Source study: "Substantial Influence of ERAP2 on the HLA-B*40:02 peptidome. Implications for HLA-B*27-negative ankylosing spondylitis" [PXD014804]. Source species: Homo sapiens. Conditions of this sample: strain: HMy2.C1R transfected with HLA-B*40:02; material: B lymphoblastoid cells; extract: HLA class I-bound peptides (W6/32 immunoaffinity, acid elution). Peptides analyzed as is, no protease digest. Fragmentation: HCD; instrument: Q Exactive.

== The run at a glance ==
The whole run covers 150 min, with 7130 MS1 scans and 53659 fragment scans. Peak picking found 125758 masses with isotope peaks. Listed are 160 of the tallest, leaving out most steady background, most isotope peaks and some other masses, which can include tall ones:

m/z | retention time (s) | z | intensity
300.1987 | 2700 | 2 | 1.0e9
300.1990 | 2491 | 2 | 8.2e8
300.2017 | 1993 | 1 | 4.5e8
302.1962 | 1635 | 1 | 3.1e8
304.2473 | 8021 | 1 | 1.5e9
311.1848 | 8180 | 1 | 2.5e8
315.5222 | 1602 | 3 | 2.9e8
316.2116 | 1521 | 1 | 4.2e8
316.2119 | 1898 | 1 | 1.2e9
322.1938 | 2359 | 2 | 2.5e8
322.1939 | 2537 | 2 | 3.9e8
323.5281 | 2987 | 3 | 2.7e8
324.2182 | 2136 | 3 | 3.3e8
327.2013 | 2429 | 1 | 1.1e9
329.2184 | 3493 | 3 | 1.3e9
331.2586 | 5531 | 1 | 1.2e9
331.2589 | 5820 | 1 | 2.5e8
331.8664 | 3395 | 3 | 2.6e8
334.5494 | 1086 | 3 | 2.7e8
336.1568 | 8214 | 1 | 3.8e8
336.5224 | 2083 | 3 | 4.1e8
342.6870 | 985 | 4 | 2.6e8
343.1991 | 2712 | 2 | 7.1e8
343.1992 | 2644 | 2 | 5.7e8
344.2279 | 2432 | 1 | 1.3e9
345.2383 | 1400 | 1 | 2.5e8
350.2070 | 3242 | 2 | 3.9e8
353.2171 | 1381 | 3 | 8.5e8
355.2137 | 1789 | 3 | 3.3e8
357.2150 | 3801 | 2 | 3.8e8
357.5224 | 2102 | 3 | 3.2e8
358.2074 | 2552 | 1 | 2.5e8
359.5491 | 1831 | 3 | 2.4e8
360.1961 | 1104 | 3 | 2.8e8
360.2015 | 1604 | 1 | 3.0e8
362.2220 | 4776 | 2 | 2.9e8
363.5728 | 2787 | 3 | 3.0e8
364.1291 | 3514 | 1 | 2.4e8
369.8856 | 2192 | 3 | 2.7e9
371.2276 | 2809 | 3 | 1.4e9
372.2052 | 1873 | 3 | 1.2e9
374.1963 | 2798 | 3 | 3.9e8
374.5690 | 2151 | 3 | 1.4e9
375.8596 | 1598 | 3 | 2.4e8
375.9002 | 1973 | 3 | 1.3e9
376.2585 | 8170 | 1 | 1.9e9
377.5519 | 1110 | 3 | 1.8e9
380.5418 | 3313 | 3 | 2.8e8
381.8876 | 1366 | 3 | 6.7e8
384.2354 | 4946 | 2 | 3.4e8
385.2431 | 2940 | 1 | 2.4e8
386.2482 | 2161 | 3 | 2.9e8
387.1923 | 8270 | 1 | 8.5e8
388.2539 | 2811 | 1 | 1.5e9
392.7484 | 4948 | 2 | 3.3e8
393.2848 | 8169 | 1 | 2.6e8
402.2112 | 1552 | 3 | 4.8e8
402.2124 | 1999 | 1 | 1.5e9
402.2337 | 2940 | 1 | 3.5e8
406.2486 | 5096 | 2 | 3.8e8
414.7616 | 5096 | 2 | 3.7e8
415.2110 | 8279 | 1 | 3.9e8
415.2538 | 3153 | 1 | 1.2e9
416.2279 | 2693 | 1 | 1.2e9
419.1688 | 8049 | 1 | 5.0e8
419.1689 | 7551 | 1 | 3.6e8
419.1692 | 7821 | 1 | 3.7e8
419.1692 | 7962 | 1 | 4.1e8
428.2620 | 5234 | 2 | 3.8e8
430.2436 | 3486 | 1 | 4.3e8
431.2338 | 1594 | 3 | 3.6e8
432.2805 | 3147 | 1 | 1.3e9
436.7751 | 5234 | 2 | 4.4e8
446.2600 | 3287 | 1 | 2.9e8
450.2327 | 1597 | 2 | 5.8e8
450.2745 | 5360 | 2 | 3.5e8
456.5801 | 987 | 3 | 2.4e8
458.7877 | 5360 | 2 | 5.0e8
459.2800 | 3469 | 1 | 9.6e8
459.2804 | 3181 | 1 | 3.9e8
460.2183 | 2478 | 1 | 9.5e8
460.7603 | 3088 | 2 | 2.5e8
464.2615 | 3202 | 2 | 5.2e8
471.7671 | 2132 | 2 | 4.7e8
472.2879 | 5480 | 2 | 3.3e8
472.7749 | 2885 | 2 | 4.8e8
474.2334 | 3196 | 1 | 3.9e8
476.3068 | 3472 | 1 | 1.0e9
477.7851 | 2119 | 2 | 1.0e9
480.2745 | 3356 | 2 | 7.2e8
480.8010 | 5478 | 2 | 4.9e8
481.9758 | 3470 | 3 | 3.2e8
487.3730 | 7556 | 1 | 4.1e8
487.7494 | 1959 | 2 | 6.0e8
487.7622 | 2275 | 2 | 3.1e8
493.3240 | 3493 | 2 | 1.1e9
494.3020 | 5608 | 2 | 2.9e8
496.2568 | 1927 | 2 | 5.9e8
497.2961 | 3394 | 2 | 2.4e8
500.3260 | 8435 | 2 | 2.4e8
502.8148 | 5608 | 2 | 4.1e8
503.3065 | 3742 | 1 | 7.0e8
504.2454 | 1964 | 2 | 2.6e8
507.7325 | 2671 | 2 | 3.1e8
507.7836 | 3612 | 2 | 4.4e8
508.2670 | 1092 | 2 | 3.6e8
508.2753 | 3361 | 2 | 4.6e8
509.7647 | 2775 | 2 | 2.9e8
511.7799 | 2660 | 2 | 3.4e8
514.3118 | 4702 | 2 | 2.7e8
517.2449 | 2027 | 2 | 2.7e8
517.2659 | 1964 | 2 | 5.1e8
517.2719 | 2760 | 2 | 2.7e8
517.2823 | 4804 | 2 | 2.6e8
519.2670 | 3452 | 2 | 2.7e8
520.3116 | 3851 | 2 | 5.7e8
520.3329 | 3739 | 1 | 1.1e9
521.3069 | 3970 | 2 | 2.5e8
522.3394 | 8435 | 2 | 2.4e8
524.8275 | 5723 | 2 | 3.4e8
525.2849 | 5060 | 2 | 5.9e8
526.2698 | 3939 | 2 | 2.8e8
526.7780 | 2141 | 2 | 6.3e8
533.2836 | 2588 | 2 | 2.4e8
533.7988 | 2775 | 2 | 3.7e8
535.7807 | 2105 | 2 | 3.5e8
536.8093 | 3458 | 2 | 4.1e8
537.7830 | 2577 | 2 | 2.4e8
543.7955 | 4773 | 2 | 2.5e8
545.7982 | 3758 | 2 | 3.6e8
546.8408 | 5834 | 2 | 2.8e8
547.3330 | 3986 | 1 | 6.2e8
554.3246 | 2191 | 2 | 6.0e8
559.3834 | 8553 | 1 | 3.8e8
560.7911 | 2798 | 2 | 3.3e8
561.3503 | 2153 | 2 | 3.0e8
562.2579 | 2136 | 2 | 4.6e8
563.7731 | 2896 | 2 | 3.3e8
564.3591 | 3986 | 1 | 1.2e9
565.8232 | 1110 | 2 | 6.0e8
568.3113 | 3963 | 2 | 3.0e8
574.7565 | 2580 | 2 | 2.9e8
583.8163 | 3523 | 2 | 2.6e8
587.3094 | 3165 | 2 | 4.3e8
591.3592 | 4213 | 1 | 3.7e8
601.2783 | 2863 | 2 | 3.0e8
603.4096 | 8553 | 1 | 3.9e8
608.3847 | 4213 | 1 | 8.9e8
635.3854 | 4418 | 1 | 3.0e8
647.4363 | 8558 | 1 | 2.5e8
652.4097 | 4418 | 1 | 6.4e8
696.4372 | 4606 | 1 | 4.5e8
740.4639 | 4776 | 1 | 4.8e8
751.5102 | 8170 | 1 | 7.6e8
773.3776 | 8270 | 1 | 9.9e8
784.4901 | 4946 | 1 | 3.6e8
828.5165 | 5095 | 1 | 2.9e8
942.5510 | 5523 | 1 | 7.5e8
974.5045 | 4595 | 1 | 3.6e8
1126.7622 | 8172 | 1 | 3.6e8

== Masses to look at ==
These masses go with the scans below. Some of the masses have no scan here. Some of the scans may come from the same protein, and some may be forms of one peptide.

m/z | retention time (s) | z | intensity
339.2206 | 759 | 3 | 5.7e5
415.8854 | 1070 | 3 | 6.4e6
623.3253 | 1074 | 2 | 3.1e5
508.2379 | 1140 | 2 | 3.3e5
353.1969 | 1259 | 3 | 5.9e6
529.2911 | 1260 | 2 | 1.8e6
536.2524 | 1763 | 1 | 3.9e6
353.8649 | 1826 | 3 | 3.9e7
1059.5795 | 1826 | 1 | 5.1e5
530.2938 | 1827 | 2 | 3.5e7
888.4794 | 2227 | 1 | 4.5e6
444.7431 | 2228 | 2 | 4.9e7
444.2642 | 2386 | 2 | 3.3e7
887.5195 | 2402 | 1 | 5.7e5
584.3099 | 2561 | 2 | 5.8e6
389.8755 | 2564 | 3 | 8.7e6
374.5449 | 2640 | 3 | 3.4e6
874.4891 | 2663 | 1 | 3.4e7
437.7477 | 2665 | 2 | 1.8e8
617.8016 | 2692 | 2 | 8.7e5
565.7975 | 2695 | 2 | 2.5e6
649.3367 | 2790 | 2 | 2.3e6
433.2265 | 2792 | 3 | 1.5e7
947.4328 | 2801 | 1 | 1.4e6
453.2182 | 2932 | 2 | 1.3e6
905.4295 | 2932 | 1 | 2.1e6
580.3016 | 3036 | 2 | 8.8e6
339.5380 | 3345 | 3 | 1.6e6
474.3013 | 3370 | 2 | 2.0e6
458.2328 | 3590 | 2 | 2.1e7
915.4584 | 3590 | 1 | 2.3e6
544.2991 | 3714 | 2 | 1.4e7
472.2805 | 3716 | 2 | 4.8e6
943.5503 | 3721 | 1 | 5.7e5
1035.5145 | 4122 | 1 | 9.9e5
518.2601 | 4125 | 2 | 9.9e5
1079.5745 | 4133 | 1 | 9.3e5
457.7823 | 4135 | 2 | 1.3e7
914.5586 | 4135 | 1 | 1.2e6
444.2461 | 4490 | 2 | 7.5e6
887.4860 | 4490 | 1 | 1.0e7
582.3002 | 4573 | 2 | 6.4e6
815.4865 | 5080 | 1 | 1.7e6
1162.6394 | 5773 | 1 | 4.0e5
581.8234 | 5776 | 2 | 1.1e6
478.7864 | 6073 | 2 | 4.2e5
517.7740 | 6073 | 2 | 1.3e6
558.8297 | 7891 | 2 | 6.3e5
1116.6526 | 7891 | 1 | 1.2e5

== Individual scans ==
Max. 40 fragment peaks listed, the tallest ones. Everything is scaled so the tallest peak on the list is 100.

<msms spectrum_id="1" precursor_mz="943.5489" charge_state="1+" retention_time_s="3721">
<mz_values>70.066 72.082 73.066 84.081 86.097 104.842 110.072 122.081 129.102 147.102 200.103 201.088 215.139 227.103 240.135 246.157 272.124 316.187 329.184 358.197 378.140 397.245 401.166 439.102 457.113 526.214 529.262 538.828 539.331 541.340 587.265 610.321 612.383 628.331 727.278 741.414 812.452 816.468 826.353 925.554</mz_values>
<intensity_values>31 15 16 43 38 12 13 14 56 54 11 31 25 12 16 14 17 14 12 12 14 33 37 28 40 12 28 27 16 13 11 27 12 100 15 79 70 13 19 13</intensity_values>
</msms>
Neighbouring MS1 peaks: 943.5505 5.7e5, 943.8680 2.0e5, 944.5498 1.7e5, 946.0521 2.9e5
Labelled peaks: 201.088 = b2 | 272.124 = b3 | 401.166 = b4 | 529.262 = b5 | 628.331 = b6 | 741.414 = b7 | 812.452 = b8 | 610.321 = b6-H2O | 329.184 = internal AEK | 72.082 = immonium V | 84.081 = immonium K-NH3 | 86.097 = immonium L/I
Candidate: AEAEKVLAL
Confidence in the match: almost certain
Lower-ranked matches: none
Protein: Plectin (PLEC, Q15149)

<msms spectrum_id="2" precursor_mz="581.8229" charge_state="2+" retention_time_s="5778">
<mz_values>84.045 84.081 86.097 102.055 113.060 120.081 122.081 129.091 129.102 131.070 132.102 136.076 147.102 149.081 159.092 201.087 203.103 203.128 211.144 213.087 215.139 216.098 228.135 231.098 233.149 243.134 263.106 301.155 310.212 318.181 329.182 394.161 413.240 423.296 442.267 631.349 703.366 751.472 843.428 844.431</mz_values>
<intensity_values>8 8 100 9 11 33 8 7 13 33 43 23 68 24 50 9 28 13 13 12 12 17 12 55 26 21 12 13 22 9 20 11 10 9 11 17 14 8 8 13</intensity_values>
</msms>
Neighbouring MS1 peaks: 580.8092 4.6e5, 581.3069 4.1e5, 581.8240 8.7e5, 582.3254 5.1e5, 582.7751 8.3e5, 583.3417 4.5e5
Labelled peaks: 132.102 = y1 | 233.149 = y2 | 231.098 = b2 | 394.161 = b3 | 703.366 = b6 | 215.139 = y2-H2O | 329.182 = y3-H2O | 442.267 = y4-H2O | 751.472 = y7-H2O | 213.087 = b2-H2O | 203.103 = a2 | 211.144 = internal PL | 216.098 = internal NT | 228.135 = internal IN | 310.212 = internal PLV | 423.296 = internal PLVI | 84.045 = immonium E-H2O | 86.097 = immonium L/I | 102.055 = immonium E | 136.076 = immonium Y
Candidate: TEYPLVINTL
Confidence in the match: almost certain
Lower-ranked matches: none
Protein: Protein C-mannosyl-transferase DPY19L1 (DPY19L1, Q2PZI1)

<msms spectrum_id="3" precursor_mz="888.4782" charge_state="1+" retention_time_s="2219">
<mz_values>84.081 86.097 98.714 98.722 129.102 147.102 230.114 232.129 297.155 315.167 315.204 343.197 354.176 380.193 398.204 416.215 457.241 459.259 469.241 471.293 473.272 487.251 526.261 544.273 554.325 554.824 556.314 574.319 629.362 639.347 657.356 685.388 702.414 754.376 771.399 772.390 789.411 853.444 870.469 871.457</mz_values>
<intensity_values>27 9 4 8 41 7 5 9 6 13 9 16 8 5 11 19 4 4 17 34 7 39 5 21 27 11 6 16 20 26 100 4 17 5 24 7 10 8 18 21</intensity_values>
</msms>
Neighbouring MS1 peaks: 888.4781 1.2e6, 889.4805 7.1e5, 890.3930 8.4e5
Labelled peaks: 232.129 = y2 | 473.272 = y5 | 574.319 = y6 | 702.414 = y7 | 315.167 = b3 | 416.215 = b4 | 487.251 = b5 | 544.273 = b6 | 657.356 = b7 | 771.399 = b8 | 556.314 = y6-H2O | 685.388 = y7-NH3 | 398.204 = b4-H2O | 469.241 = b5-H2O | 526.261 = b6-H2O | 639.347 = b7-H2O | 754.376 = b8-NH3 | 459.259 = a5 | 629.362 = a7 | 870.469 = p-H2O | 871.457 = p-NH3 | 230.114 = internal TAG | 343.197 = internal TAGI | 84.081 = immonium K-NH3 | 86.097 = immonium L/I
Candidate: GEKTAGINV
Confidence in the match: almost certain
Lower-ranked matches: none
Protein: T-complex protein 1 subunit delta (CCT4, P50991)

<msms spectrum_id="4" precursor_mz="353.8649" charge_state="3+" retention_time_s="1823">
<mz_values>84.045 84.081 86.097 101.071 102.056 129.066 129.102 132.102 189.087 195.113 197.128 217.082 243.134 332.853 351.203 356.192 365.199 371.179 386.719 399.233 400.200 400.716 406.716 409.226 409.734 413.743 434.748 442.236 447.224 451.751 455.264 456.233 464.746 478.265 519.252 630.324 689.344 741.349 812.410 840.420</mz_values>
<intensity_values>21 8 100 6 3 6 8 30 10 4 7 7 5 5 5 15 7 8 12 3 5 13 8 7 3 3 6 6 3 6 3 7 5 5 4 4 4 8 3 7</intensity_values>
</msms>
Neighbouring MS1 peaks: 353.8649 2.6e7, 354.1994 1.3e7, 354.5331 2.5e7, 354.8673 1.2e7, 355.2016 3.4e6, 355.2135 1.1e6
Labelled peaks: 132.102 = y1 | 217.082 = b2 | 630.324 = b5 | 365.199 = b6 2+ | 400.716 = b7 2+ | 464.746 = b8 2+ | 243.134 = y2-NH3 | 413.743 = y7-NH3 2+ | 478.265 = y8-NH3 2+ | 356.192 = b6-H2O 2+ | 456.233 = b8-NH3 2+ | 189.087 = a2 | 84.045 = immonium E-H2O | 84.081 = immonium K-NH3 | 86.097 = immonium L/I | 101.071 = immonium Q | 102.056 = immonium E
Candidate: SEREKVAQL
Confidence in the match: almost certain
Lower-ranked matches: none
Protein: pre-rRNA 2'-O-ribose RNA methyltransferase FTSJ3 (FTSJ3, Q8IY81)

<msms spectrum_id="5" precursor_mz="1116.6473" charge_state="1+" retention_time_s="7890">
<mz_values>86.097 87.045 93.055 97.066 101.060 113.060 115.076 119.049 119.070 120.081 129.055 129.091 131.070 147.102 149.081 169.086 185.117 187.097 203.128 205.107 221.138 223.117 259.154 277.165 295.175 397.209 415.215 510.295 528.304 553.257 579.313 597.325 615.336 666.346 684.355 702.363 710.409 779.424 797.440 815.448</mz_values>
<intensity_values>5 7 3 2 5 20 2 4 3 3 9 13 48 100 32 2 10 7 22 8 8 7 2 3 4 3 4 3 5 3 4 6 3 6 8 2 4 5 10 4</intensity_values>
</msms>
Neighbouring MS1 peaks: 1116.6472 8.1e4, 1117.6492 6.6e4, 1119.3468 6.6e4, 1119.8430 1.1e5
Labelled peaks: 415.215 = b4 | 528.304 = b5 | 615.336 = b6 | 702.363 = b7 | 815.448 = b8 | 510.295 = b5-H2O | 597.325 = b6-H2O | 684.355 = b7-H2O | 797.440 = b8-H2O | 86.097 = immonium L/I
Candidate: AETLLSSLLGL
Confidence in the match: highly likely
Lower-ranked matches: none
Protein: Protein OS-9 (OS9, Q13438)

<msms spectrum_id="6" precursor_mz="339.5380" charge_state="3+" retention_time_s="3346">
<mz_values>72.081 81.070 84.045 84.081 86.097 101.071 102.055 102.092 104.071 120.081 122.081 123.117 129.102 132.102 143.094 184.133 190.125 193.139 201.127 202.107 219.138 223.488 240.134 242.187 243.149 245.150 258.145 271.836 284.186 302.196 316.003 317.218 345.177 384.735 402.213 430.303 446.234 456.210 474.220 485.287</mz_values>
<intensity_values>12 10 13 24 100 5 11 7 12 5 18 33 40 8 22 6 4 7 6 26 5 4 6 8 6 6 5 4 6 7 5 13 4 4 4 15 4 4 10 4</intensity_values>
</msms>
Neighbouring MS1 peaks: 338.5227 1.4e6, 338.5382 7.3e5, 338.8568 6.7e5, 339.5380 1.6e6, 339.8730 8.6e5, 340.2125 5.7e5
Labelled peaks: 132.102 = y1 | 317.218 = y3 | 430.303 = y4 | 258.145 = b2 | 345.177 = b3 | 474.220 = b4 | 240.134 = b2-H2O | 456.210 = b4-H2O | 84.045 = immonium E-H2O | 84.081 = immonium K-NH3 | 86.097 = immonium L/I | 102.055 = immonium E
Candidate: KESELLKGL
Confidence in the match: almost certain
Lower-ranked matches: none
Protein: E3 ubiquitin-protein ligase BRE1B (RNF40, O75150)

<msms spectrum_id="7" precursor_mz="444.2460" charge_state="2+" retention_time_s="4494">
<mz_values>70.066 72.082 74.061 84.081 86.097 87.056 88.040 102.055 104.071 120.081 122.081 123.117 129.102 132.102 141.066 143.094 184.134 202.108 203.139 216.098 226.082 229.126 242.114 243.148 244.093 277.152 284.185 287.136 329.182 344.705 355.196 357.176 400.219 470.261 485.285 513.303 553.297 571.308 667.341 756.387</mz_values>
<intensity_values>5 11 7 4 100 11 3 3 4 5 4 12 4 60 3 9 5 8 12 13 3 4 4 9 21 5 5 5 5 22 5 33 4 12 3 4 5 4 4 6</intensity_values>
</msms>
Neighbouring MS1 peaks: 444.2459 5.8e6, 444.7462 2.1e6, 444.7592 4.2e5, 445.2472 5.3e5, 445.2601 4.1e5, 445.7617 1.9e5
Labelled peaks: 132.102 = y1 | 203.139 = y2 | 244.093 = b2 | 357.176 = b3 | 470.261 = b4 | 571.308 = b5 | 756.387 = b7 | 400.219 = y4-H2O | 513.303 = y5-H2O | 226.082 = b2-H2O | 553.297 = b5-H2O | 667.341 = b6-H2O | 87.056 = a1 | 216.098 = a2 | 329.182 = a3 | 287.136 = internal TNA | 74.061 = immonium T | 86.097 = immonium L/I | 102.055 = immonium E
Candidate: NELITNAL
Confidence in the match: almost certain
Lower-ranked matches: none
Protein: Squalene synthase (FDFT1, P37268)

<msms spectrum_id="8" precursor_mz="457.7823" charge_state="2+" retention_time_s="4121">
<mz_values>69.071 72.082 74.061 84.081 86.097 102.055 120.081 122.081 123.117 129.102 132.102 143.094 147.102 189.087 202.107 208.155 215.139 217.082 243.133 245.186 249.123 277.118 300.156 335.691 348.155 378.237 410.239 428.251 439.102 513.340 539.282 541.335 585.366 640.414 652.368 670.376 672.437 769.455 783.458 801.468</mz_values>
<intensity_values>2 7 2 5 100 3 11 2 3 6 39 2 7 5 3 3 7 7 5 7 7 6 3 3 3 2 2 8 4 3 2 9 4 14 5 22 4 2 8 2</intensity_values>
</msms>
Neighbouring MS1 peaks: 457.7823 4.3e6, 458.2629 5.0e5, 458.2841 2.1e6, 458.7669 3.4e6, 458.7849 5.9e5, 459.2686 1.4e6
Labelled peaks: 132.102 = y1 | 245.186 = y2 | 801.468 = y7 | 243.133 = b2 | 428.251 = b4 | 541.335 = b5 | 670.376 = b6 | 335.691 = b6 2+ | 783.458 = b7 | 410.239 = b4-H2O | 652.368 = b6-H2O | 215.139 = a2 | 513.340 = a5 | 300.156 = internal GIE | 84.081 = immonium K-NH3 | 86.097 = immonium L/I | 102.055 = immonium E
Candidate: LEKGIEIL
Confidence in the match: highly likely
Lower-ranked matches: none
Protein: T-complex protein 1 subunit delta (CCT4, P50991)

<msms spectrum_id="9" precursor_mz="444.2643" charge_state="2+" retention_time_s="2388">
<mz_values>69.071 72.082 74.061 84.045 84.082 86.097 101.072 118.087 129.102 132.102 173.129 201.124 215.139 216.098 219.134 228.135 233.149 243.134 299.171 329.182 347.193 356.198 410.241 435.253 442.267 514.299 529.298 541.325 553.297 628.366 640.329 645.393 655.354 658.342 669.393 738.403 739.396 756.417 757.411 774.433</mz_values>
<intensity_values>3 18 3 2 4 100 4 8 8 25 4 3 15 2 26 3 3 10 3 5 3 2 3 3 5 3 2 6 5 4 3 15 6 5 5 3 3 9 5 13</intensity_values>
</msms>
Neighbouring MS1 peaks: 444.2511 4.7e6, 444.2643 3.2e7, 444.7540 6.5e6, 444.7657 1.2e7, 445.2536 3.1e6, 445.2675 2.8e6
Labelled peaks: 132.102 = y1 | 219.134 = y2 | 347.193 = y3 | 645.393 = y6 | 774.433 = y7 | 243.134 = b2 | 442.267 = b4 | 669.393 = b6 | 201.124 = y2-H2O | 329.182 = y3-H2O | 628.366 = y6-NH3 | 757.411 = y7-NH3 | 739.396 = b7-NH3 | 215.139 = a2 | 216.098 = internal QS | 228.135 = internal VQ | 299.171 = internal AVQ | 72.082 = immonium V | 84.045 = immonium E-H2O | 84.082 = immonium K-NH3 | 86.097 = immonium L/I | 101.072 = immonium Q
Candidate: IEKAVQSL
Confidence in the match: almost certain
Lower-ranked matches: none
Protein: Actin-related protein 2/3 complex subunit 5 (ARPC5, O15511)

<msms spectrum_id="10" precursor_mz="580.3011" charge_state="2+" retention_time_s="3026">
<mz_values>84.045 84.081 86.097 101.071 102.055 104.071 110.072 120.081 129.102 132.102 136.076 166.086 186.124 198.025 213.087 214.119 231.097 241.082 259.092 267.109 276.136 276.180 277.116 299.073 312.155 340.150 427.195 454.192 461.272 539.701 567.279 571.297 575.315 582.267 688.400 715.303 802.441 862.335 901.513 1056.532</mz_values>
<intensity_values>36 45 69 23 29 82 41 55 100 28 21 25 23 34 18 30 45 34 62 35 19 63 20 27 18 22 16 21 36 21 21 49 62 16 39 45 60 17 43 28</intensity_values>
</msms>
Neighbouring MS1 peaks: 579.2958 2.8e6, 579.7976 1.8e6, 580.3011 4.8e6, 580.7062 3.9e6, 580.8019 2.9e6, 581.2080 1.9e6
Labelled peaks: 132.102 = y1 | 461.272 = y5 | 575.315 = y6 | 688.400 = y7 | 802.441 = y8 | 901.513 = y9 | 259.092 = b2 | 241.082 = b2-H2O | 340.150 = b3-H2O | 454.192 = b4-H2O | 567.279 = b5-H2O | 102.055 = a1 | 231.097 = a2 | 571.297 = p-H2O 2+ | 186.124 = internal GK | 214.119 = internal VN | 84.045 = immonium E-H2O | 84.081 = immonium K-NH3 | 86.097 = immonium L/I
Candidate: EEVNLNGSGKL
Confidence in the match: almost certain
Lower-ranked matches: none
Protein: T-complex protein 1 subunit delta (CCT4, P50991)

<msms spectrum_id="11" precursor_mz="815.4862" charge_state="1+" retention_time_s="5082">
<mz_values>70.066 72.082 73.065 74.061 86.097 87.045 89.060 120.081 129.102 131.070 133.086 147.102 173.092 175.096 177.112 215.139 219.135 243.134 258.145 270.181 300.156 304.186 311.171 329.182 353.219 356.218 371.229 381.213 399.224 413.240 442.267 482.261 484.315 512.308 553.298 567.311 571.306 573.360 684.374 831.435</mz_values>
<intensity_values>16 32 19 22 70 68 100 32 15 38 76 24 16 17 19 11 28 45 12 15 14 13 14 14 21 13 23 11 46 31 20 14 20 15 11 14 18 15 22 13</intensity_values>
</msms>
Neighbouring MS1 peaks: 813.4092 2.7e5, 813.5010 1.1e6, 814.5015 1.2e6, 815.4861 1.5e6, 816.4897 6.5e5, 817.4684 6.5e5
Labelled peaks: 304.186 = y3 | 573.360 = y6 | 243.134 = b2 | 356.218 = b3 | 413.240 = b4 | 512.308 = b5 | 442.267 = y5-H2O | 215.139 = a2 | 484.315 = a5 | 258.145 = internal GVT | 270.181 = internal IGV | 300.156 = internal EIG | 329.182 = internal GVTA | 371.229 = internal IGVT | 399.224 = internal EIGV | 72.082 = immonium V | 74.061 = immonium T | 86.097 = immonium L/I
Candidate: IEIGVTAL
Confidence in the match: almost certain
Lower-ranked matches: none
Protein: Neuralized-like protein 4 (NEURL4, Q96JN8)

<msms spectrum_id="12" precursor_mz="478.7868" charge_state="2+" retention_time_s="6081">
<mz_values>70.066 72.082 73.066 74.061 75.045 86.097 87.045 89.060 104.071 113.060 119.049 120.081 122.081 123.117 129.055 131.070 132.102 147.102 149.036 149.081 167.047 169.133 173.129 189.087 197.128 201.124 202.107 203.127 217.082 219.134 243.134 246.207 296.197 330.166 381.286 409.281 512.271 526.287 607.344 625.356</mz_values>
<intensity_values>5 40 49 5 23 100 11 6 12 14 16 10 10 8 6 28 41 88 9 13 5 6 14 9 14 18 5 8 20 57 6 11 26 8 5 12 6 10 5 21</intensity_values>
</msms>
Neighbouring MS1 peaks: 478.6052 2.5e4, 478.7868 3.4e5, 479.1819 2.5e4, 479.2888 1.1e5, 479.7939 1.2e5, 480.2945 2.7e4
Labelled peaks: 132.102 = y1 | 219.134 = y2 | 217.082 = b2 | 330.166 = b3 | 526.287 = b5 | 625.356 = b6 | 201.124 = y2-H2O | 607.344 = b6-H2O | 189.087 = a2 | 169.133 = internal PV-CO | 197.128 = internal PV | 243.134 = internal EL | 296.197 = internal PVV | 409.281 = internal LPVV | 70.066 = immonium P | 72.082 = immonium V | 86.097 = immonium L/I
Candidate: SELPVVISL
Confidence in the match: almost certain
Lower-ranked matches: none
Protein: Sushi domain-containing protein 1 (SUSD1, Q6UWL2)

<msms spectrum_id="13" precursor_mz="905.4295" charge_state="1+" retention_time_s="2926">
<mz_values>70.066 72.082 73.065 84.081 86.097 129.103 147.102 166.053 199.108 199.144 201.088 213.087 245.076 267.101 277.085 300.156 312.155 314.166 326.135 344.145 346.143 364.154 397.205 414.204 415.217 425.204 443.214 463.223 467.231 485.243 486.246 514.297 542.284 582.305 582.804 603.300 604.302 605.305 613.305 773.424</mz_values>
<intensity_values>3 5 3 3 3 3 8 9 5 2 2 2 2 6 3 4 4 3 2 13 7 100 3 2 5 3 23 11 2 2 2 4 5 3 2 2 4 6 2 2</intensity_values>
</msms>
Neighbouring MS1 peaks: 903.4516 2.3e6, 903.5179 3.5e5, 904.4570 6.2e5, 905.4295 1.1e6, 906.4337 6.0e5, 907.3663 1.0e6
Labelled peaks: 166.053 = y1 | 267.101 = y2 | 364.154 = y3 | 463.223 = y4 | 245.076 = b2 | 344.145 = b3 | 443.214 = b4 | 542.284 = b5 | 300.156 = y3-CH4SO | 346.143 = y3-H2O | 425.204 = b4-H2O | 415.217 = a4 | 199.108 = internal PT | 199.144 = internal VV | 70.066 = immonium P | 72.082 = immonium V
Candidate: EDVVVPTM(ox)
Confidence in the match: almost certain
Lower-ranked matches: none
Protein: Serine-protein kinase ATM (ATM, Q13315)

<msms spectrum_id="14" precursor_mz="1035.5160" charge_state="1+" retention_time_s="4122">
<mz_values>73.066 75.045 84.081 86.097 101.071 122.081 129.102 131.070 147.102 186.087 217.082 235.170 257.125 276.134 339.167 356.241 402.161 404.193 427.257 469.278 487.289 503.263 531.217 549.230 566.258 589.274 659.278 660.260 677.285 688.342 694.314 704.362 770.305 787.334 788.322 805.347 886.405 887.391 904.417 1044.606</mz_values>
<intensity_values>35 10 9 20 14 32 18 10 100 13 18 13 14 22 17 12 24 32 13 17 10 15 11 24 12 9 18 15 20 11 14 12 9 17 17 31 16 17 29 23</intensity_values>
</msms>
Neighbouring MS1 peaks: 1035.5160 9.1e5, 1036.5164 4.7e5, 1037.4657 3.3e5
Labelled peaks: 487.289 = y4 | 217.082 = b2 | 402.161 = b4 | 549.230 = b5 | 677.285 = b6 | 805.347 = b7 | 904.417 = b8 | 469.278 = y4-H2O | 531.217 = b5-H2O | 659.278 = b6-H2O | 660.260 = b6-NH3 | 787.334 = b7-H2O | 788.322 = b7-NH3 | 886.405 = b8-H2O | 887.391 = b8-NH3 | 404.193 = internal QFQ | 503.263 = internal FQQV | 86.097 = immonium L/I | 101.071 = immonium Q
Candidate: SEGQFQQVL
Confidence in the match: almost certain
Lower-ranked matches: none
Protein: Protein argonaute-2 (AGO2, Q9UKV8)

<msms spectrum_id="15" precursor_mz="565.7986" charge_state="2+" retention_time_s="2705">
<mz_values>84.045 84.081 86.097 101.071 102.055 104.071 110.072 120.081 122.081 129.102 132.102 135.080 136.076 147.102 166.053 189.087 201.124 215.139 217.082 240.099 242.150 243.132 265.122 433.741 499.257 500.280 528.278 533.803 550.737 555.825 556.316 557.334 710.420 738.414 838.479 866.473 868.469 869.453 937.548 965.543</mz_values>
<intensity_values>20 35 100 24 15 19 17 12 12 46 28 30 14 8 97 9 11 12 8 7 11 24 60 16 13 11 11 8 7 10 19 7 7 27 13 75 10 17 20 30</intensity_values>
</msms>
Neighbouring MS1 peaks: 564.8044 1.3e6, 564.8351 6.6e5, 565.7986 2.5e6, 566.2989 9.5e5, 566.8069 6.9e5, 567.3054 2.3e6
Labelled peaks: 166.053 = y1 | 265.122 = y2 | 243.132 = b2 | 528.278 = b4 | 738.414 = b6 | 866.473 = b7 | 433.741 = b7 2+ | 965.543 = b8 | 201.124 = y2-CH4SO | 215.139 = a2 | 500.280 = a4 | 710.420 = a6 | 838.479 = a7 | 937.548 = a8 | 242.150 = internal LQ | 84.045 = immonium E-H2O | 86.097 = immonium L/I | 101.071 = immonium Q | 102.055 = immonium E
Candidate: IEREPLQVM(ox)
Confidence in the match: almost certain
Lower-ranked matches: none
Protein: Testis-expressed protein 10 (TEX10, Q9NXF1)

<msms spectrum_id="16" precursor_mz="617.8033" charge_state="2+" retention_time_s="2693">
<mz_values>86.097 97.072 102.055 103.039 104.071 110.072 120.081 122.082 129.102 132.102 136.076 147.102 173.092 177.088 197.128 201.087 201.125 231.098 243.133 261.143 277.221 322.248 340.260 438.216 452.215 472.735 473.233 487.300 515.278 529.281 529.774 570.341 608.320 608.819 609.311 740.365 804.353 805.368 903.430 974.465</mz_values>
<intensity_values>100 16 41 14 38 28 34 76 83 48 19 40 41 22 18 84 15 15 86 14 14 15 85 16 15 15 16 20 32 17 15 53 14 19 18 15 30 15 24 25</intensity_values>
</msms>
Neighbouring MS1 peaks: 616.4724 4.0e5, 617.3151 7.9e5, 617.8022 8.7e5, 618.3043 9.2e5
Labelled peaks: 132.102 = y1 | 261.143 = y2 | 201.087 = b2 | 804.353 = b7 | 903.430 = b8 | 452.215 = b8 2+ | 974.465 = b9 | 243.133 = y2-H2O | 173.092 = a2 | 86.097 = immonium L/I | 102.055 = immonium E
Candidate: AEM(ox)KAQEVAEL
Confidence in the match: almost certain
Lower-ranked matches: none
Protein: pre-rRNA 2'-O-ribose RNA methyltransferase FTSJ3 (FTSJ3, Q8IY81)

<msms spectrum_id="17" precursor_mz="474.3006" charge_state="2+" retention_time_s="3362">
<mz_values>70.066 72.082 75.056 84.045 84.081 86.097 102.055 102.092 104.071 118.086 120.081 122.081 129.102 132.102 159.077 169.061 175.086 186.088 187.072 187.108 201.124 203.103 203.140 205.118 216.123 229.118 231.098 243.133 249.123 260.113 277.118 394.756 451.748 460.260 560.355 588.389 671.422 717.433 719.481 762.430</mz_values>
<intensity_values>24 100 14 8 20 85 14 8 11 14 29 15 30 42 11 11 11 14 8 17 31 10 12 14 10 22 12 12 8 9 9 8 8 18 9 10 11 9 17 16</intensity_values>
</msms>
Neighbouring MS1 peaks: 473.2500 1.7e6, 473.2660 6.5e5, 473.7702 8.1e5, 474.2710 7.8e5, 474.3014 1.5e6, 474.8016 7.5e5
Labelled peaks: 132.102 = y1 | 203.140 = y2 | 719.481 = y6 | 229.118 = b2 | 201.124 = a2 | 72.082 = immonium V | 84.045 = immonium E-H2O | 84.081 = immonium K-NH3 | 86.097 = immonium L/I | 102.055 = immonium E | 120.081 = immonium F
Candidate: VEKKFLAL
Confidence in the match: more likely than not
Lower-ranked matches: VEIKKFLA (less likely)
The fragments do not clearly separate these candidates.
Protein: E3 SUMO-protein ligase NSE2 (NSMCE2, Q96MF7), if the peptide is right

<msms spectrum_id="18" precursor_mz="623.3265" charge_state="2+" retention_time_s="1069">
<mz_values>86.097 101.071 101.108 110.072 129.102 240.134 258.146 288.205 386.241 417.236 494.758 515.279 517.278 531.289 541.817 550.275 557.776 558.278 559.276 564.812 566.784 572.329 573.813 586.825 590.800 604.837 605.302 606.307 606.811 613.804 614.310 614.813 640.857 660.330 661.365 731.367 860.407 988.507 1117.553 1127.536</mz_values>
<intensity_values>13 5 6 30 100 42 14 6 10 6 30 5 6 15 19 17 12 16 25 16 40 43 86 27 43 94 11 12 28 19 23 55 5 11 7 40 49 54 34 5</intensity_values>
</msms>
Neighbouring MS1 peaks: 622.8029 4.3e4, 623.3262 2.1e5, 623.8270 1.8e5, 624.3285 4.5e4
Labelled peaks: 288.205 = y2 | 531.289 = y4 | 660.330 = y5 | 731.367 = y6 | 860.407 = y7 | 988.507 = y8 | 494.758 = y8 2+ | 1117.553 = y9 | 559.276 = y9 2+ | 258.146 = b2 | 386.241 = b3 | 515.279 = b4 | 557.776 = b9 2+ | 550.275 = y9-H2O 2+ | 240.134 = b2-H2O | 101.108 = a1 | 614.813 = p-NH3 2+ | 86.097 = immonium L/I | 558.278 = b9 2+ M+1
Candidate: KEKEAENERL
Confidence in the match: almost certain
Lower-ranked matches: none
Protein: Plectin (PLEC, Q15149)

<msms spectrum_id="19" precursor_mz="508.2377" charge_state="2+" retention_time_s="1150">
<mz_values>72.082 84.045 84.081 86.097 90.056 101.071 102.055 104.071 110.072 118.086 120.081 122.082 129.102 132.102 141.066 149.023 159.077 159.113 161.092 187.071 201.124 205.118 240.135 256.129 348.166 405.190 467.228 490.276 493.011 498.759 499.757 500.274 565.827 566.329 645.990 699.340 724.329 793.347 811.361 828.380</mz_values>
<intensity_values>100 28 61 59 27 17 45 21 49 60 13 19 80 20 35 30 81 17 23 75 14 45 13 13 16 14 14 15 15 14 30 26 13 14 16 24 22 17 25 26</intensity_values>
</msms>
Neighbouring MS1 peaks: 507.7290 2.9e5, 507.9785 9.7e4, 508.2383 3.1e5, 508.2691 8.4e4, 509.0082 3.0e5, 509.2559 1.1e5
Labelled peaks: 118.086 = y1 | 205.118 = y2 | 467.228 = b4 | 724.329 = b6 | 811.361 = b7 | 348.166 = b3-H2O | 793.347 = b7-H2O | 201.124 = a2 | 72.082 = immonium V | 84.045 = immonium E-H2O | 101.071 = immonium Q | 102.055 = immonium E | 110.072 = immonium H
Candidate: VEHTQESSV
Confidence in the match: almost certain
Lower-ranked matches: none
Protein: Nuclear factor interleukin-3-regulated protein (NFIL3, Q16649)

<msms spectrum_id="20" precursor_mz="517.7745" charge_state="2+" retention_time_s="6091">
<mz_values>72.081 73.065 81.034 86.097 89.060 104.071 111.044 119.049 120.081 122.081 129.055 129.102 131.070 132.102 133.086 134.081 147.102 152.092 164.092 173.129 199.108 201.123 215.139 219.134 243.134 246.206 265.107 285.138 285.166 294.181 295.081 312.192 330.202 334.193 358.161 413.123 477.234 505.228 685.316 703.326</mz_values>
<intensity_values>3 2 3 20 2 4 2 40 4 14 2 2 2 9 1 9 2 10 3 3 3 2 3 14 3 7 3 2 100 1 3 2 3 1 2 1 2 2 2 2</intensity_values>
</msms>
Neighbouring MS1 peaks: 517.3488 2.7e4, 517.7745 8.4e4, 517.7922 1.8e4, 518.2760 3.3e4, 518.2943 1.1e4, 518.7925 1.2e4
Labelled peaks: 132.102 = y1 | 219.134 = y2 | 243.134 = b2 | 358.161 = b3 | 505.228 = b4 | 703.326 = b6 | 201.123 = y2-H2O | 685.316 = b6-H2O | 215.139 = a2 | 477.234 = a4 | 294.181 = internal PTI-H2O | 312.192 = internal PTI | 86.097 = immonium L/I | 120.081 = immonium F
Candidate: LEDFPTISL
Confidence in the match: almost certain
Lower-ranked matches: none
Protein: Squalene synthase (FDFT1, P37268)

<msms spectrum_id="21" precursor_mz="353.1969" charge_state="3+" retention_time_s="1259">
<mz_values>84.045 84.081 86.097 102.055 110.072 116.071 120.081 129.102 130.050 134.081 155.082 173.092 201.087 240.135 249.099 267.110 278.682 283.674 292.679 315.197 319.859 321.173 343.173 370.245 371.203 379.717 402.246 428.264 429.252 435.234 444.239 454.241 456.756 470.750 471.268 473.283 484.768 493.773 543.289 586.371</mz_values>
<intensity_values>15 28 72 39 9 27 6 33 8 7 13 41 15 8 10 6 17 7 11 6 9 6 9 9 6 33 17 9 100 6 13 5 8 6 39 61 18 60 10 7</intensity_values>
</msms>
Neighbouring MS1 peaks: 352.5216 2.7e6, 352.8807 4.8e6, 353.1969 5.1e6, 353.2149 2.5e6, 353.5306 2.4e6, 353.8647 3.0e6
Labelled peaks: 402.246 = y3 | 473.283 = y4 | 315.197 = y5 2+ | 379.717 = y6 2+ | 429.252 = y7 2+ | 493.773 = y8 2+ | 201.087 = b2 | 470.750 = b8 2+ | 371.203 = y6-NH3 2+ | 484.768 = y8-H2O 2+ | 173.092 = a2 | 84.045 = immonium E-H2O | 102.055 = immonium E
Candidate: AEVERARQV
Confidence in the match: almost certain
Lower-ranked matches: none
Protein: Plectin (PLEC, Q15149)

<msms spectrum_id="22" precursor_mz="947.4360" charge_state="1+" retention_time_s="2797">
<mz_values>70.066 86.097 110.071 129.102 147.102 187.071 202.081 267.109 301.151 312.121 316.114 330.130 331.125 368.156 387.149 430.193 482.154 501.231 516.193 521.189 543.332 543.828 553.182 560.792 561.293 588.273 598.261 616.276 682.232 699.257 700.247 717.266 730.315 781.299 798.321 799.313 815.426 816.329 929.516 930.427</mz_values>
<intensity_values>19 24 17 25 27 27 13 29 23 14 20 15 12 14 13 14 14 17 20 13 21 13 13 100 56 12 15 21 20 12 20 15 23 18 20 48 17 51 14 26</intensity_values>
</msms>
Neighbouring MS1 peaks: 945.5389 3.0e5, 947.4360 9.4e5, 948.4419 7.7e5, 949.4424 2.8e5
Labelled peaks: 561.293 = y5 | 187.071 = b2 | 316.114 = b3 | 387.149 = b4 | 516.193 = b5 | 717.266 = b7 | 816.329 = b8 | 699.257 = b7-H2O | 700.247 = b7-NH3 | 798.321 = b8-H2O | 799.313 = b8-NH3 | 301.151 = internal SNV | 312.121 = internal EEA-H2O | 330.130 = internal EEA | 331.125 = internal ESN | 430.193 = internal ESNV | 86.097 = immonium L/I
Candidate: GEEAESNVL
Confidence in the match: almost certain
Lower-ranked matches: none
Protein: Ran-binding protein 3 (RANBP3, Q9H6Z4)

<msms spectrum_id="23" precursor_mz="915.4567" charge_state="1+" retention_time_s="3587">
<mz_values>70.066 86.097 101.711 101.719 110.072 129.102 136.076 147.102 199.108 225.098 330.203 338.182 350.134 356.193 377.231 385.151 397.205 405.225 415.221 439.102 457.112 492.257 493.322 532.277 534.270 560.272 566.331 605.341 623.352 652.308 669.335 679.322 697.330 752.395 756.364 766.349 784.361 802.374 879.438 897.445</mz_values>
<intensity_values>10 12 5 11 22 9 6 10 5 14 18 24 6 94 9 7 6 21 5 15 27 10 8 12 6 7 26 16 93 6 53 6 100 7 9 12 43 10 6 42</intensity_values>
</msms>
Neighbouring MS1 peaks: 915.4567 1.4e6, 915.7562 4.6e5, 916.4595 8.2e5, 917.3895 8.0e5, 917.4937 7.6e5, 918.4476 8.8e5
Labelled peaks: 356.193 = y3 | 566.331 = y5 | 623.352 = y6 | 752.395 = y7 | 350.134 = b3 | 560.272 = b5 | 697.330 = b6 | 784.361 = b7 | 338.182 = y3-H2O | 605.341 = y6-H2O | 679.322 = b6-H2O | 766.349 = b7-H2O | 532.277 = a5 | 669.335 = a6 | 756.364 = a7 | 897.445 = p-H2O | 225.098 = internal HS | 397.205 = internal EGPL | 405.225 = internal GPLH | 70.066 = immonium P | 86.097 = immonium L/I | 110.072 = immonium H | 136.076 = immonium Y
Candidate: YEGPLHSL
Confidence in the match: almost certain
Lower-ranked matches: none
Protein: Transcription factor 4 (TCF4, P15884)

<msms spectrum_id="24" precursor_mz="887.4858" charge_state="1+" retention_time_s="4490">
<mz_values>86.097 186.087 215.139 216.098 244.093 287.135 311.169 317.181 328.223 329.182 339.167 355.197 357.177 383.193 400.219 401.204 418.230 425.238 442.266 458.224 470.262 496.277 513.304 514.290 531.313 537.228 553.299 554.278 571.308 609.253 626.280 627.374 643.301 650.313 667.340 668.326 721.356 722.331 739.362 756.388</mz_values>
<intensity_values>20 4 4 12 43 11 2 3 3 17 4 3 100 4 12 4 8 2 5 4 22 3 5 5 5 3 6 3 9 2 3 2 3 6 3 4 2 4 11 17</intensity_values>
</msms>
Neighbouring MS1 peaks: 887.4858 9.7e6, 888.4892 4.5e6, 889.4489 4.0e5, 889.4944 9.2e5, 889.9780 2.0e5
Same neutral mass as scan 7, in a different charge state and at about the same time. Shared peaks include scan 7's b2, b3, b4, b5 and b7.
Labelled peaks: 317.181 = y3 | 418.230 = y4 | 531.313 = y5 | 244.093 = b2 | 357.177 = b3 | 470.262 = b4 | 571.308 = b5 | 756.388 = b7 | 400.219 = y4-H2O | 401.204 = y4-NH3 | 513.304 = y5-H2O | 514.290 = y5-NH3 | 627.374 = y6-NH3 | 553.299 = b5-H2O | 554.278 = b5-NH3 | 667.340 = b6-H2O | 668.326 = b6-NH3 | 739.362 = b7-NH3 | 216.098 = a2 | 329.182 = a3 | 442.266 = a4 | 186.087 = internal NA | 215.139 = internal IT | 287.135 = internal TNA | 328.223 = internal LIT | 86.097 = immonium L/I
Candidate: NELITNAL
Confidence in the match: almost certain
Lower-ranked matches: none
Protein: Squalene synthase (FDFT1, P37268)

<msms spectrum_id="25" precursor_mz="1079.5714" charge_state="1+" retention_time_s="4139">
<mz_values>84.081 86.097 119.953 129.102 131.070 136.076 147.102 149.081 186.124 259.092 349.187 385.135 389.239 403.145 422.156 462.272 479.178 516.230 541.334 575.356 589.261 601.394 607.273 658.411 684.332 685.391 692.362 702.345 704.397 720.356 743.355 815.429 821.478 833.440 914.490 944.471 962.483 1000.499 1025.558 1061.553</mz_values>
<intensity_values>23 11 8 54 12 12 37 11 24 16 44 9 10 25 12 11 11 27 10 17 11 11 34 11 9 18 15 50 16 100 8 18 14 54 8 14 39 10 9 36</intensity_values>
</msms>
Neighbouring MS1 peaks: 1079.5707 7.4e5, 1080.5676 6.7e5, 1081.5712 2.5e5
Labelled peaks: 601.394 = y5 | 658.411 = y6 | 821.478 = y7 | 259.092 = b2 | 422.156 = b3 | 479.178 = b4 | 607.273 = b5 | 720.356 = b6 | 833.440 = b7 | 962.483 = b8 | 589.261 = b5-H2O | 702.345 = b6-H2O | 815.429 = b7-H2O | 944.471 = b8-H2O | 692.362 = a6 | 1061.553 = p-H2O | 186.124 = internal GK | 349.187 = internal YGK | 462.272 = internal YGKI | 84.081 = immonium K-NH3 | 86.097 = immonium L/I | 136.076 = immonium Y
Candidate: EEYGKILEV
Confidence in the match: highly likely
Lower-ranked matches: none
Protein: DNA mismatch repair protein Mlh1 (MLH1, P40692)

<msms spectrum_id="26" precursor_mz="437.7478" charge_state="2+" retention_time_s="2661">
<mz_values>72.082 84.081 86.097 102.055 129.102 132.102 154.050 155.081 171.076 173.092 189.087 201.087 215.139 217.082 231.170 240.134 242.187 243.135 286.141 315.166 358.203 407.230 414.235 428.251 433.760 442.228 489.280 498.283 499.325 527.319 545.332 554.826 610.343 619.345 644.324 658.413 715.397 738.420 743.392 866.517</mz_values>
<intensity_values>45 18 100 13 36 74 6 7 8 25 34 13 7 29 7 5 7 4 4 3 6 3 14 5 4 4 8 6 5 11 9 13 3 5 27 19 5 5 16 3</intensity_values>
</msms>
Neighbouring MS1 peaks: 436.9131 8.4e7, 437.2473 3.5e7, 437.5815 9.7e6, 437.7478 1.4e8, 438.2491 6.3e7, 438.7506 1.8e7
Labelled peaks: 132.102 = y1 | 231.170 = y2 | 545.332 = y5 | 658.413 = y6 | 217.082 = b2 | 644.324 = b6 | 743.392 = b7 | 527.319 = y5-H2O | 189.087 = a2 | 715.397 = a7 | 215.139 = internal EI-CO | 242.187 = internal IK | 243.135 = internal EI | 286.141 = internal GEV | 315.166 = internal KGE | 414.235 = internal KGEV | 428.251 = internal EIKG | 72.082 = immonium V | 84.081 = immonium K-NH3 | 86.097 = immonium L/I | 102.055 = immonium E
Candidate: SEIKGEVL
Confidence in the match: almost certain
Lower-ranked matches: none
Protein: Protein OS-9 (OS9, Q13438)

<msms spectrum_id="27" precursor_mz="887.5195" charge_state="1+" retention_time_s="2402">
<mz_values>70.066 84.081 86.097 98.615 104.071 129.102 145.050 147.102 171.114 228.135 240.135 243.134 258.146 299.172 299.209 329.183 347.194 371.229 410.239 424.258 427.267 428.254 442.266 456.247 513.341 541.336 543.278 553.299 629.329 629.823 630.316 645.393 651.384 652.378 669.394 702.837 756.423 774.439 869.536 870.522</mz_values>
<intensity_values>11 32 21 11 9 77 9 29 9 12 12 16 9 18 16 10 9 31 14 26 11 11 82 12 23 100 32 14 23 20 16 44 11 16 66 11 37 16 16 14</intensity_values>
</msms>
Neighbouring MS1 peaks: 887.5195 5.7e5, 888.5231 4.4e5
The same neutral mass as scan 9, at another charge and at about the same time. Shared peaks include scan 9's b2, b4, b6, y3, y6 and y7.
Labelled peaks: 347.194 = y3 | 645.393 = y6 | 774.439 = y7 | 243.134 = b2 | 371.229 = b3 | 442.266 = b4 | 541.336 = b5 | 669.394 = b6 | 756.423 = b7 | 329.183 = y3-H2O | 428.254 = y4-H2O | 424.258 = b4-H2O | 651.384 = b6-H2O | 513.341 = a5 | 171.114 = internal AV | 228.135 = internal VQ | 240.135 = internal EK-H2O | 258.146 = internal EK | 299.172 = internal AVQ | 299.209 = internal KAV | 427.267 = internal KAVQ | 84.081 = immonium K-NH3 | 86.097 = immonium L/I
Candidate: IEKAVQSL
Confidence in the match: almost certain
Lower-ranked matches: none
Protein: Actin-related protein 2/3 complex subunit 5 (ARPC5, O15511)

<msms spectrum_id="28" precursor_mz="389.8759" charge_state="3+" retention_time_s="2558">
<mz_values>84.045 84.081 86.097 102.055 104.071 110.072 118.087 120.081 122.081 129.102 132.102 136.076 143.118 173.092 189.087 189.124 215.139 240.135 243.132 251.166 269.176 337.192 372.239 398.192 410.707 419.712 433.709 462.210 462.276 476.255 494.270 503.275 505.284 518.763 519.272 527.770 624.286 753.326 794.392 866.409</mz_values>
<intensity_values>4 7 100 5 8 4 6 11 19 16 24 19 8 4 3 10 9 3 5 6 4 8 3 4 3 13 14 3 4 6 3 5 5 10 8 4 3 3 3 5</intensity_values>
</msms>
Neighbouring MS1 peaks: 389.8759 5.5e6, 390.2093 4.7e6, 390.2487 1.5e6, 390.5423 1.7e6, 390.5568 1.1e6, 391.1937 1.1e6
Labelled peaks: 132.102 = y1 | 189.124 = y2 | 527.770 = y10 2+ | 243.132 = b2 | 398.192 = b7 2+ | 866.409 = b8 | 433.709 = b8 2+ | 518.763 = b10 2+ | 215.139 = a2 | 84.045 = immonium E-H2O | 86.097 = immonium L/I | 102.055 = immonium E | 110.072 = immonium H
Candidate: IEDSHRGAIGL
Confidence in the match: almost certain
Lower-ranked matches: none
Protein: Transmembrane protein 179B (TMEM179B, Q7Z7N9)

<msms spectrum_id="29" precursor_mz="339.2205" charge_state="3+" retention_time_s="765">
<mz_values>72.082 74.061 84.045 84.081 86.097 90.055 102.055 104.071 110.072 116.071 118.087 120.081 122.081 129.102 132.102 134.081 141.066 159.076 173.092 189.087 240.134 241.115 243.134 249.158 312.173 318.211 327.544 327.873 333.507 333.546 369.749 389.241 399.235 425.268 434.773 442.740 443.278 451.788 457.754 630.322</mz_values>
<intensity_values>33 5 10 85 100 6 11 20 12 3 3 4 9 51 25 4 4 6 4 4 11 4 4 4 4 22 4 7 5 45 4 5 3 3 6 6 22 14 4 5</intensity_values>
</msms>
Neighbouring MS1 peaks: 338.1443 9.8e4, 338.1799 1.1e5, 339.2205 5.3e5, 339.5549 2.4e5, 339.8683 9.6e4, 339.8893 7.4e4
Labelled peaks: 132.102 = y1 | 389.241 = y3 | 243.134 = y2-H2O | 240.134 = b2-H2O | 241.115 = b2-NH3 | 249.158 = b4-NH3 2+ | 369.749 = b6-NH3 2+ | 333.546 = p-NH3 3+ | 84.045 = immonium E-H2O | 84.081 = immonium K-NH3 | 86.097 = immonium L/I | 102.055 = immonium E
Candidate: KEKKIKEL
Confidence in the match: highly likely
Lower-ranked matches: none
Protein: Plectin (PLEC, Q15149) (or a close relative)

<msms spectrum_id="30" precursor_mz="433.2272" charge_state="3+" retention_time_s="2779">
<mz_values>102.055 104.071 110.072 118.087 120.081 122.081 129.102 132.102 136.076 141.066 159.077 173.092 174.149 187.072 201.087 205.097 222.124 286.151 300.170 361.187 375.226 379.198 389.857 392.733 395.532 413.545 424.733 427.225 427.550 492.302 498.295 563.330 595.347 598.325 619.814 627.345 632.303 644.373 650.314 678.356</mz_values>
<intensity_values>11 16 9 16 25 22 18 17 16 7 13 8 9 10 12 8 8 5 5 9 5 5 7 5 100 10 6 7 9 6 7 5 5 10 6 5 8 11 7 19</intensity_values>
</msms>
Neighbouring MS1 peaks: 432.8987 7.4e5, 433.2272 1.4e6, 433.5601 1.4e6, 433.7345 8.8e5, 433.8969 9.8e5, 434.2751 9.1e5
Labelled peaks: 132.102 = y1 | 598.325 = y4 | 286.151 = b2 | 427.225 = p-H2O 3+ | 427.550 = p-NH3 3+ | 102.055 = immonium E | 120.081 = immonium F | 136.076 = immonium Y
Candidate: REREEFYRL
Confidence in the match: highly likely
Lower-ranked matches: none
Protein: V-type proton ATPase subunit D (ATP6V1D, Q9Y5K8)

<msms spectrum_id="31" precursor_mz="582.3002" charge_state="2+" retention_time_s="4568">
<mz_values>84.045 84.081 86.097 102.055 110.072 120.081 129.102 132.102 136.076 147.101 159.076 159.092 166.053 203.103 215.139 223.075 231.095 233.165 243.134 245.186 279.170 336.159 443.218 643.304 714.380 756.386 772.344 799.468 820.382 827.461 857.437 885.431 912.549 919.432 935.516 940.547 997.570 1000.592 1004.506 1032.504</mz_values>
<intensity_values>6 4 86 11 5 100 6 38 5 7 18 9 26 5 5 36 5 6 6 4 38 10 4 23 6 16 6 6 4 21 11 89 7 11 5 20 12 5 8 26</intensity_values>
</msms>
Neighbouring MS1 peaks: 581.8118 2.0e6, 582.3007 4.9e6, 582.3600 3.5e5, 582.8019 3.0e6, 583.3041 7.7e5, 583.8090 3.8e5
Labelled peaks: 132.102 = y1 | 279.170 = y2 | 243.134 = b2 | 643.304 = b5 | 756.386 = b6 | 885.431 = b7 | 443.218 = b7 2+ | 1032.504 = b8 | 215.139 = a2 | 857.437 = a7 | 1004.506 = a8 | 84.045 = immonium E-H2O | 86.097 = immonium L/I | 102.055 = immonium E | 120.081 = immonium F
Candidate: IEREDIEFI
Confidence in the match: almost certain
Lower-ranked matches: none
Protein: T-complex protein 1 subunit delta (CCT4, P50991)

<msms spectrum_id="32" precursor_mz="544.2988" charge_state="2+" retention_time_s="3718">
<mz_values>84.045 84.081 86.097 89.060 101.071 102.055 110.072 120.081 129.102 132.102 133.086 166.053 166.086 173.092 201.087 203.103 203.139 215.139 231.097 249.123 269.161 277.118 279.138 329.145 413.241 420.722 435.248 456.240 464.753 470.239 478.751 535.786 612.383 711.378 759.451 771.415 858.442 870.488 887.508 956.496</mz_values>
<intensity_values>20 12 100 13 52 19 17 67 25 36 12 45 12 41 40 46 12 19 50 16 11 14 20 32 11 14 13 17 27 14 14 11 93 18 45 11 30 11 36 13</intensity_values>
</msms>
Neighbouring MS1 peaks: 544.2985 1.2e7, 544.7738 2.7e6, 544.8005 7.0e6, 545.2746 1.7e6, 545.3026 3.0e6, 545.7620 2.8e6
Labelled peaks: 132.102 = y1 | 612.383 = y5 | 759.451 = y6 | 887.508 = y7 | 201.087 = b2 | 329.145 = b3 | 956.496 = b8 | 478.751 = b8 2+ | 870.488 = y7-NH3 | 470.239 = b8-NH3 2+ | 173.092 = a2 | 535.786 = p-NH3 2+ | 84.045 = immonium E-H2O | 86.097 = immonium L/I | 101.071 = immonium Q | 102.055 = immonium E | 120.081 = immonium F
Candidate: AEQFPRQVL
Confidence in the match: almost certain
Lower-ranked matches: none
Protein: Transcription factor BTF3 homolog 4 (BTF3L4, Q96K17)

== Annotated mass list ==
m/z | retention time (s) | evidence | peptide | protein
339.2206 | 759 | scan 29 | KEKKIKEL | PLEC (or a close relative)
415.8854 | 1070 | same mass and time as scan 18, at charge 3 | KEKEAENERL | PLEC
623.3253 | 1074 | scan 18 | KEKEAENERL | PLEC
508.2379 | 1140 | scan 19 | VEHTQESSV | NFIL3
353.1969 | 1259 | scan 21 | AEVERARQV | PLEC
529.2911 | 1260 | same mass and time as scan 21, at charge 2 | AEVERARQV | PLEC
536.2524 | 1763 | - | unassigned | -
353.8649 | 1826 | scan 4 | SEREKVAQL | FTSJ3
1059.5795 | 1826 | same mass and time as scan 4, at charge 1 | SEREKVAQL | FTSJ3
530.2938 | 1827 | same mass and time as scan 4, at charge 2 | SEREKVAQL | FTSJ3
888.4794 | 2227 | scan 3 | GEKTAGINV | CCT4
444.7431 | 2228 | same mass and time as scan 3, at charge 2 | GEKTAGINV | CCT4
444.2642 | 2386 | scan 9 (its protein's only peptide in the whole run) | IEKAVQSL | ARPC5 (rests on one peptide)
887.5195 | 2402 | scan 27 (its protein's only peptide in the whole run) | IEKAVQSL | ARPC5 (rests on one peptide)
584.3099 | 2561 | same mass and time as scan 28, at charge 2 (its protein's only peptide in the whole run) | IEDSHRGAIGL | TMEM179B (rests on one peptide)
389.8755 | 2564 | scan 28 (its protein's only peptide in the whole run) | IEDSHRGAIGL | TMEM179B (rests on one peptide)
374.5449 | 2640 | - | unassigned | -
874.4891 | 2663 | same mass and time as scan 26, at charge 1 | SEIKGEVL | OS9
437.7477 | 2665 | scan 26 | SEIKGEVL | OS9
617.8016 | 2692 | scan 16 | AEM(ox)KAQEVAEL | FTSJ3
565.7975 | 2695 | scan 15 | IEREPLQVM(ox) | TEX10
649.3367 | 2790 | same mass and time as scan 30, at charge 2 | REREEFYRL | ATP6V1D
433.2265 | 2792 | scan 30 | REREEFYRL | ATP6V1D
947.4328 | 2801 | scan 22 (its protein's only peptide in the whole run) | GEEAESNVL | RANBP3 (rests on one peptide)
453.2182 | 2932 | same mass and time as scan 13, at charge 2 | EDVVVPTM(ox) | ATM
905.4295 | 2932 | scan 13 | EDVVVPTM(ox) | ATM
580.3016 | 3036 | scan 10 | EEVNLNGSGKL | CCT4
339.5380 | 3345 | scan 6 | KESELLKGL | RNF40
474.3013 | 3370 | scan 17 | VEKKFLAL (uncertain) | NSMCE2, if the peptide is right
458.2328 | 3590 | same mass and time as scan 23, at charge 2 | YEGPLHSL | TCF4
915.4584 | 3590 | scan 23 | YEGPLHSL | TCF4
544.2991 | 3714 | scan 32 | AEQFPRQVL | BTF3L4
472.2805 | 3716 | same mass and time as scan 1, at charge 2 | AEAEKVLAL | PLEC
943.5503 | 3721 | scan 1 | AEAEKVLAL | PLEC
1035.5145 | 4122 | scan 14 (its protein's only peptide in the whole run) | SEGQFQQVL | AGO2 (rests on one peptide)
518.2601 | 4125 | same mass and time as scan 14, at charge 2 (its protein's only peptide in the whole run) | SEGQFQQVL | AGO2 (rests on one peptide)
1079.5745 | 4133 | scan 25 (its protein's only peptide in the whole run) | EEYGKILEV | MLH1 (rests on one peptide)
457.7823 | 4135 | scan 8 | LEKGIEIL | CCT4
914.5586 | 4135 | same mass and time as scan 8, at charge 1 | LEKGIEIL | CCT4
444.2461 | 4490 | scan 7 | NELITNAL | FDFT1
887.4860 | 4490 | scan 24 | NELITNAL | FDFT1
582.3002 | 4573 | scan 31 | IEREDIEFI | CCT4
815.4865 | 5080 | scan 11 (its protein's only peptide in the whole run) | IEIGVTAL | NEURL4 (rests on one peptide)
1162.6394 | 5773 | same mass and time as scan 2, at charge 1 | TEYPLVINTL | DPY19L1
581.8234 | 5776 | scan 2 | TEYPLVINTL | DPY19L1
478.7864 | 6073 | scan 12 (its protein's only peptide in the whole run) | SELPVVISL | SUSD1 (rests on one peptide)
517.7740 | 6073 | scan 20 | LEDFPTISL | FDFT1
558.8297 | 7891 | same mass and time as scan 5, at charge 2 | AETLLSSLLGL | OS9
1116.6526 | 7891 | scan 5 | AETLLSSLLGL | OS9

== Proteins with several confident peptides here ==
- Scans 1, 18, 21 and 29: 4 peptides of Plectin (PLEC, Q15149). These scans cover residues 805-812, 1182-1190, 1692-1700 and 1994-2003 of its 4684 residues. 1 of the peptides could also come from a close relative.
- Scans 3, 8, 10 and 31: 4 peptides of T-complex protein 1 subunit delta (CCT4, P50991). These scans cover residues 141-148, 328-336, 363-373 and 487-495 of its 539 residues.
- Scans 4 and 16: 2 peptides of pre-rRNA 2'-O-ribose RNA methyltransferase FTSJ3 (FTSJ3, Q8IY81). These scans cover residues 373-383 and 774-782 of its 847 residues.
- Scans 5 and 26: 2 peptides of Protein OS-9 (OS9, Q13438). These scans cover residues 3-13 and 136-143 of its 667 residues.
- Scans 7, 20 and 24: 2 peptides of Squalene synthase (FDFT1, P37268). These scans cover residues 122-130 and 260-267 of its 417 residues.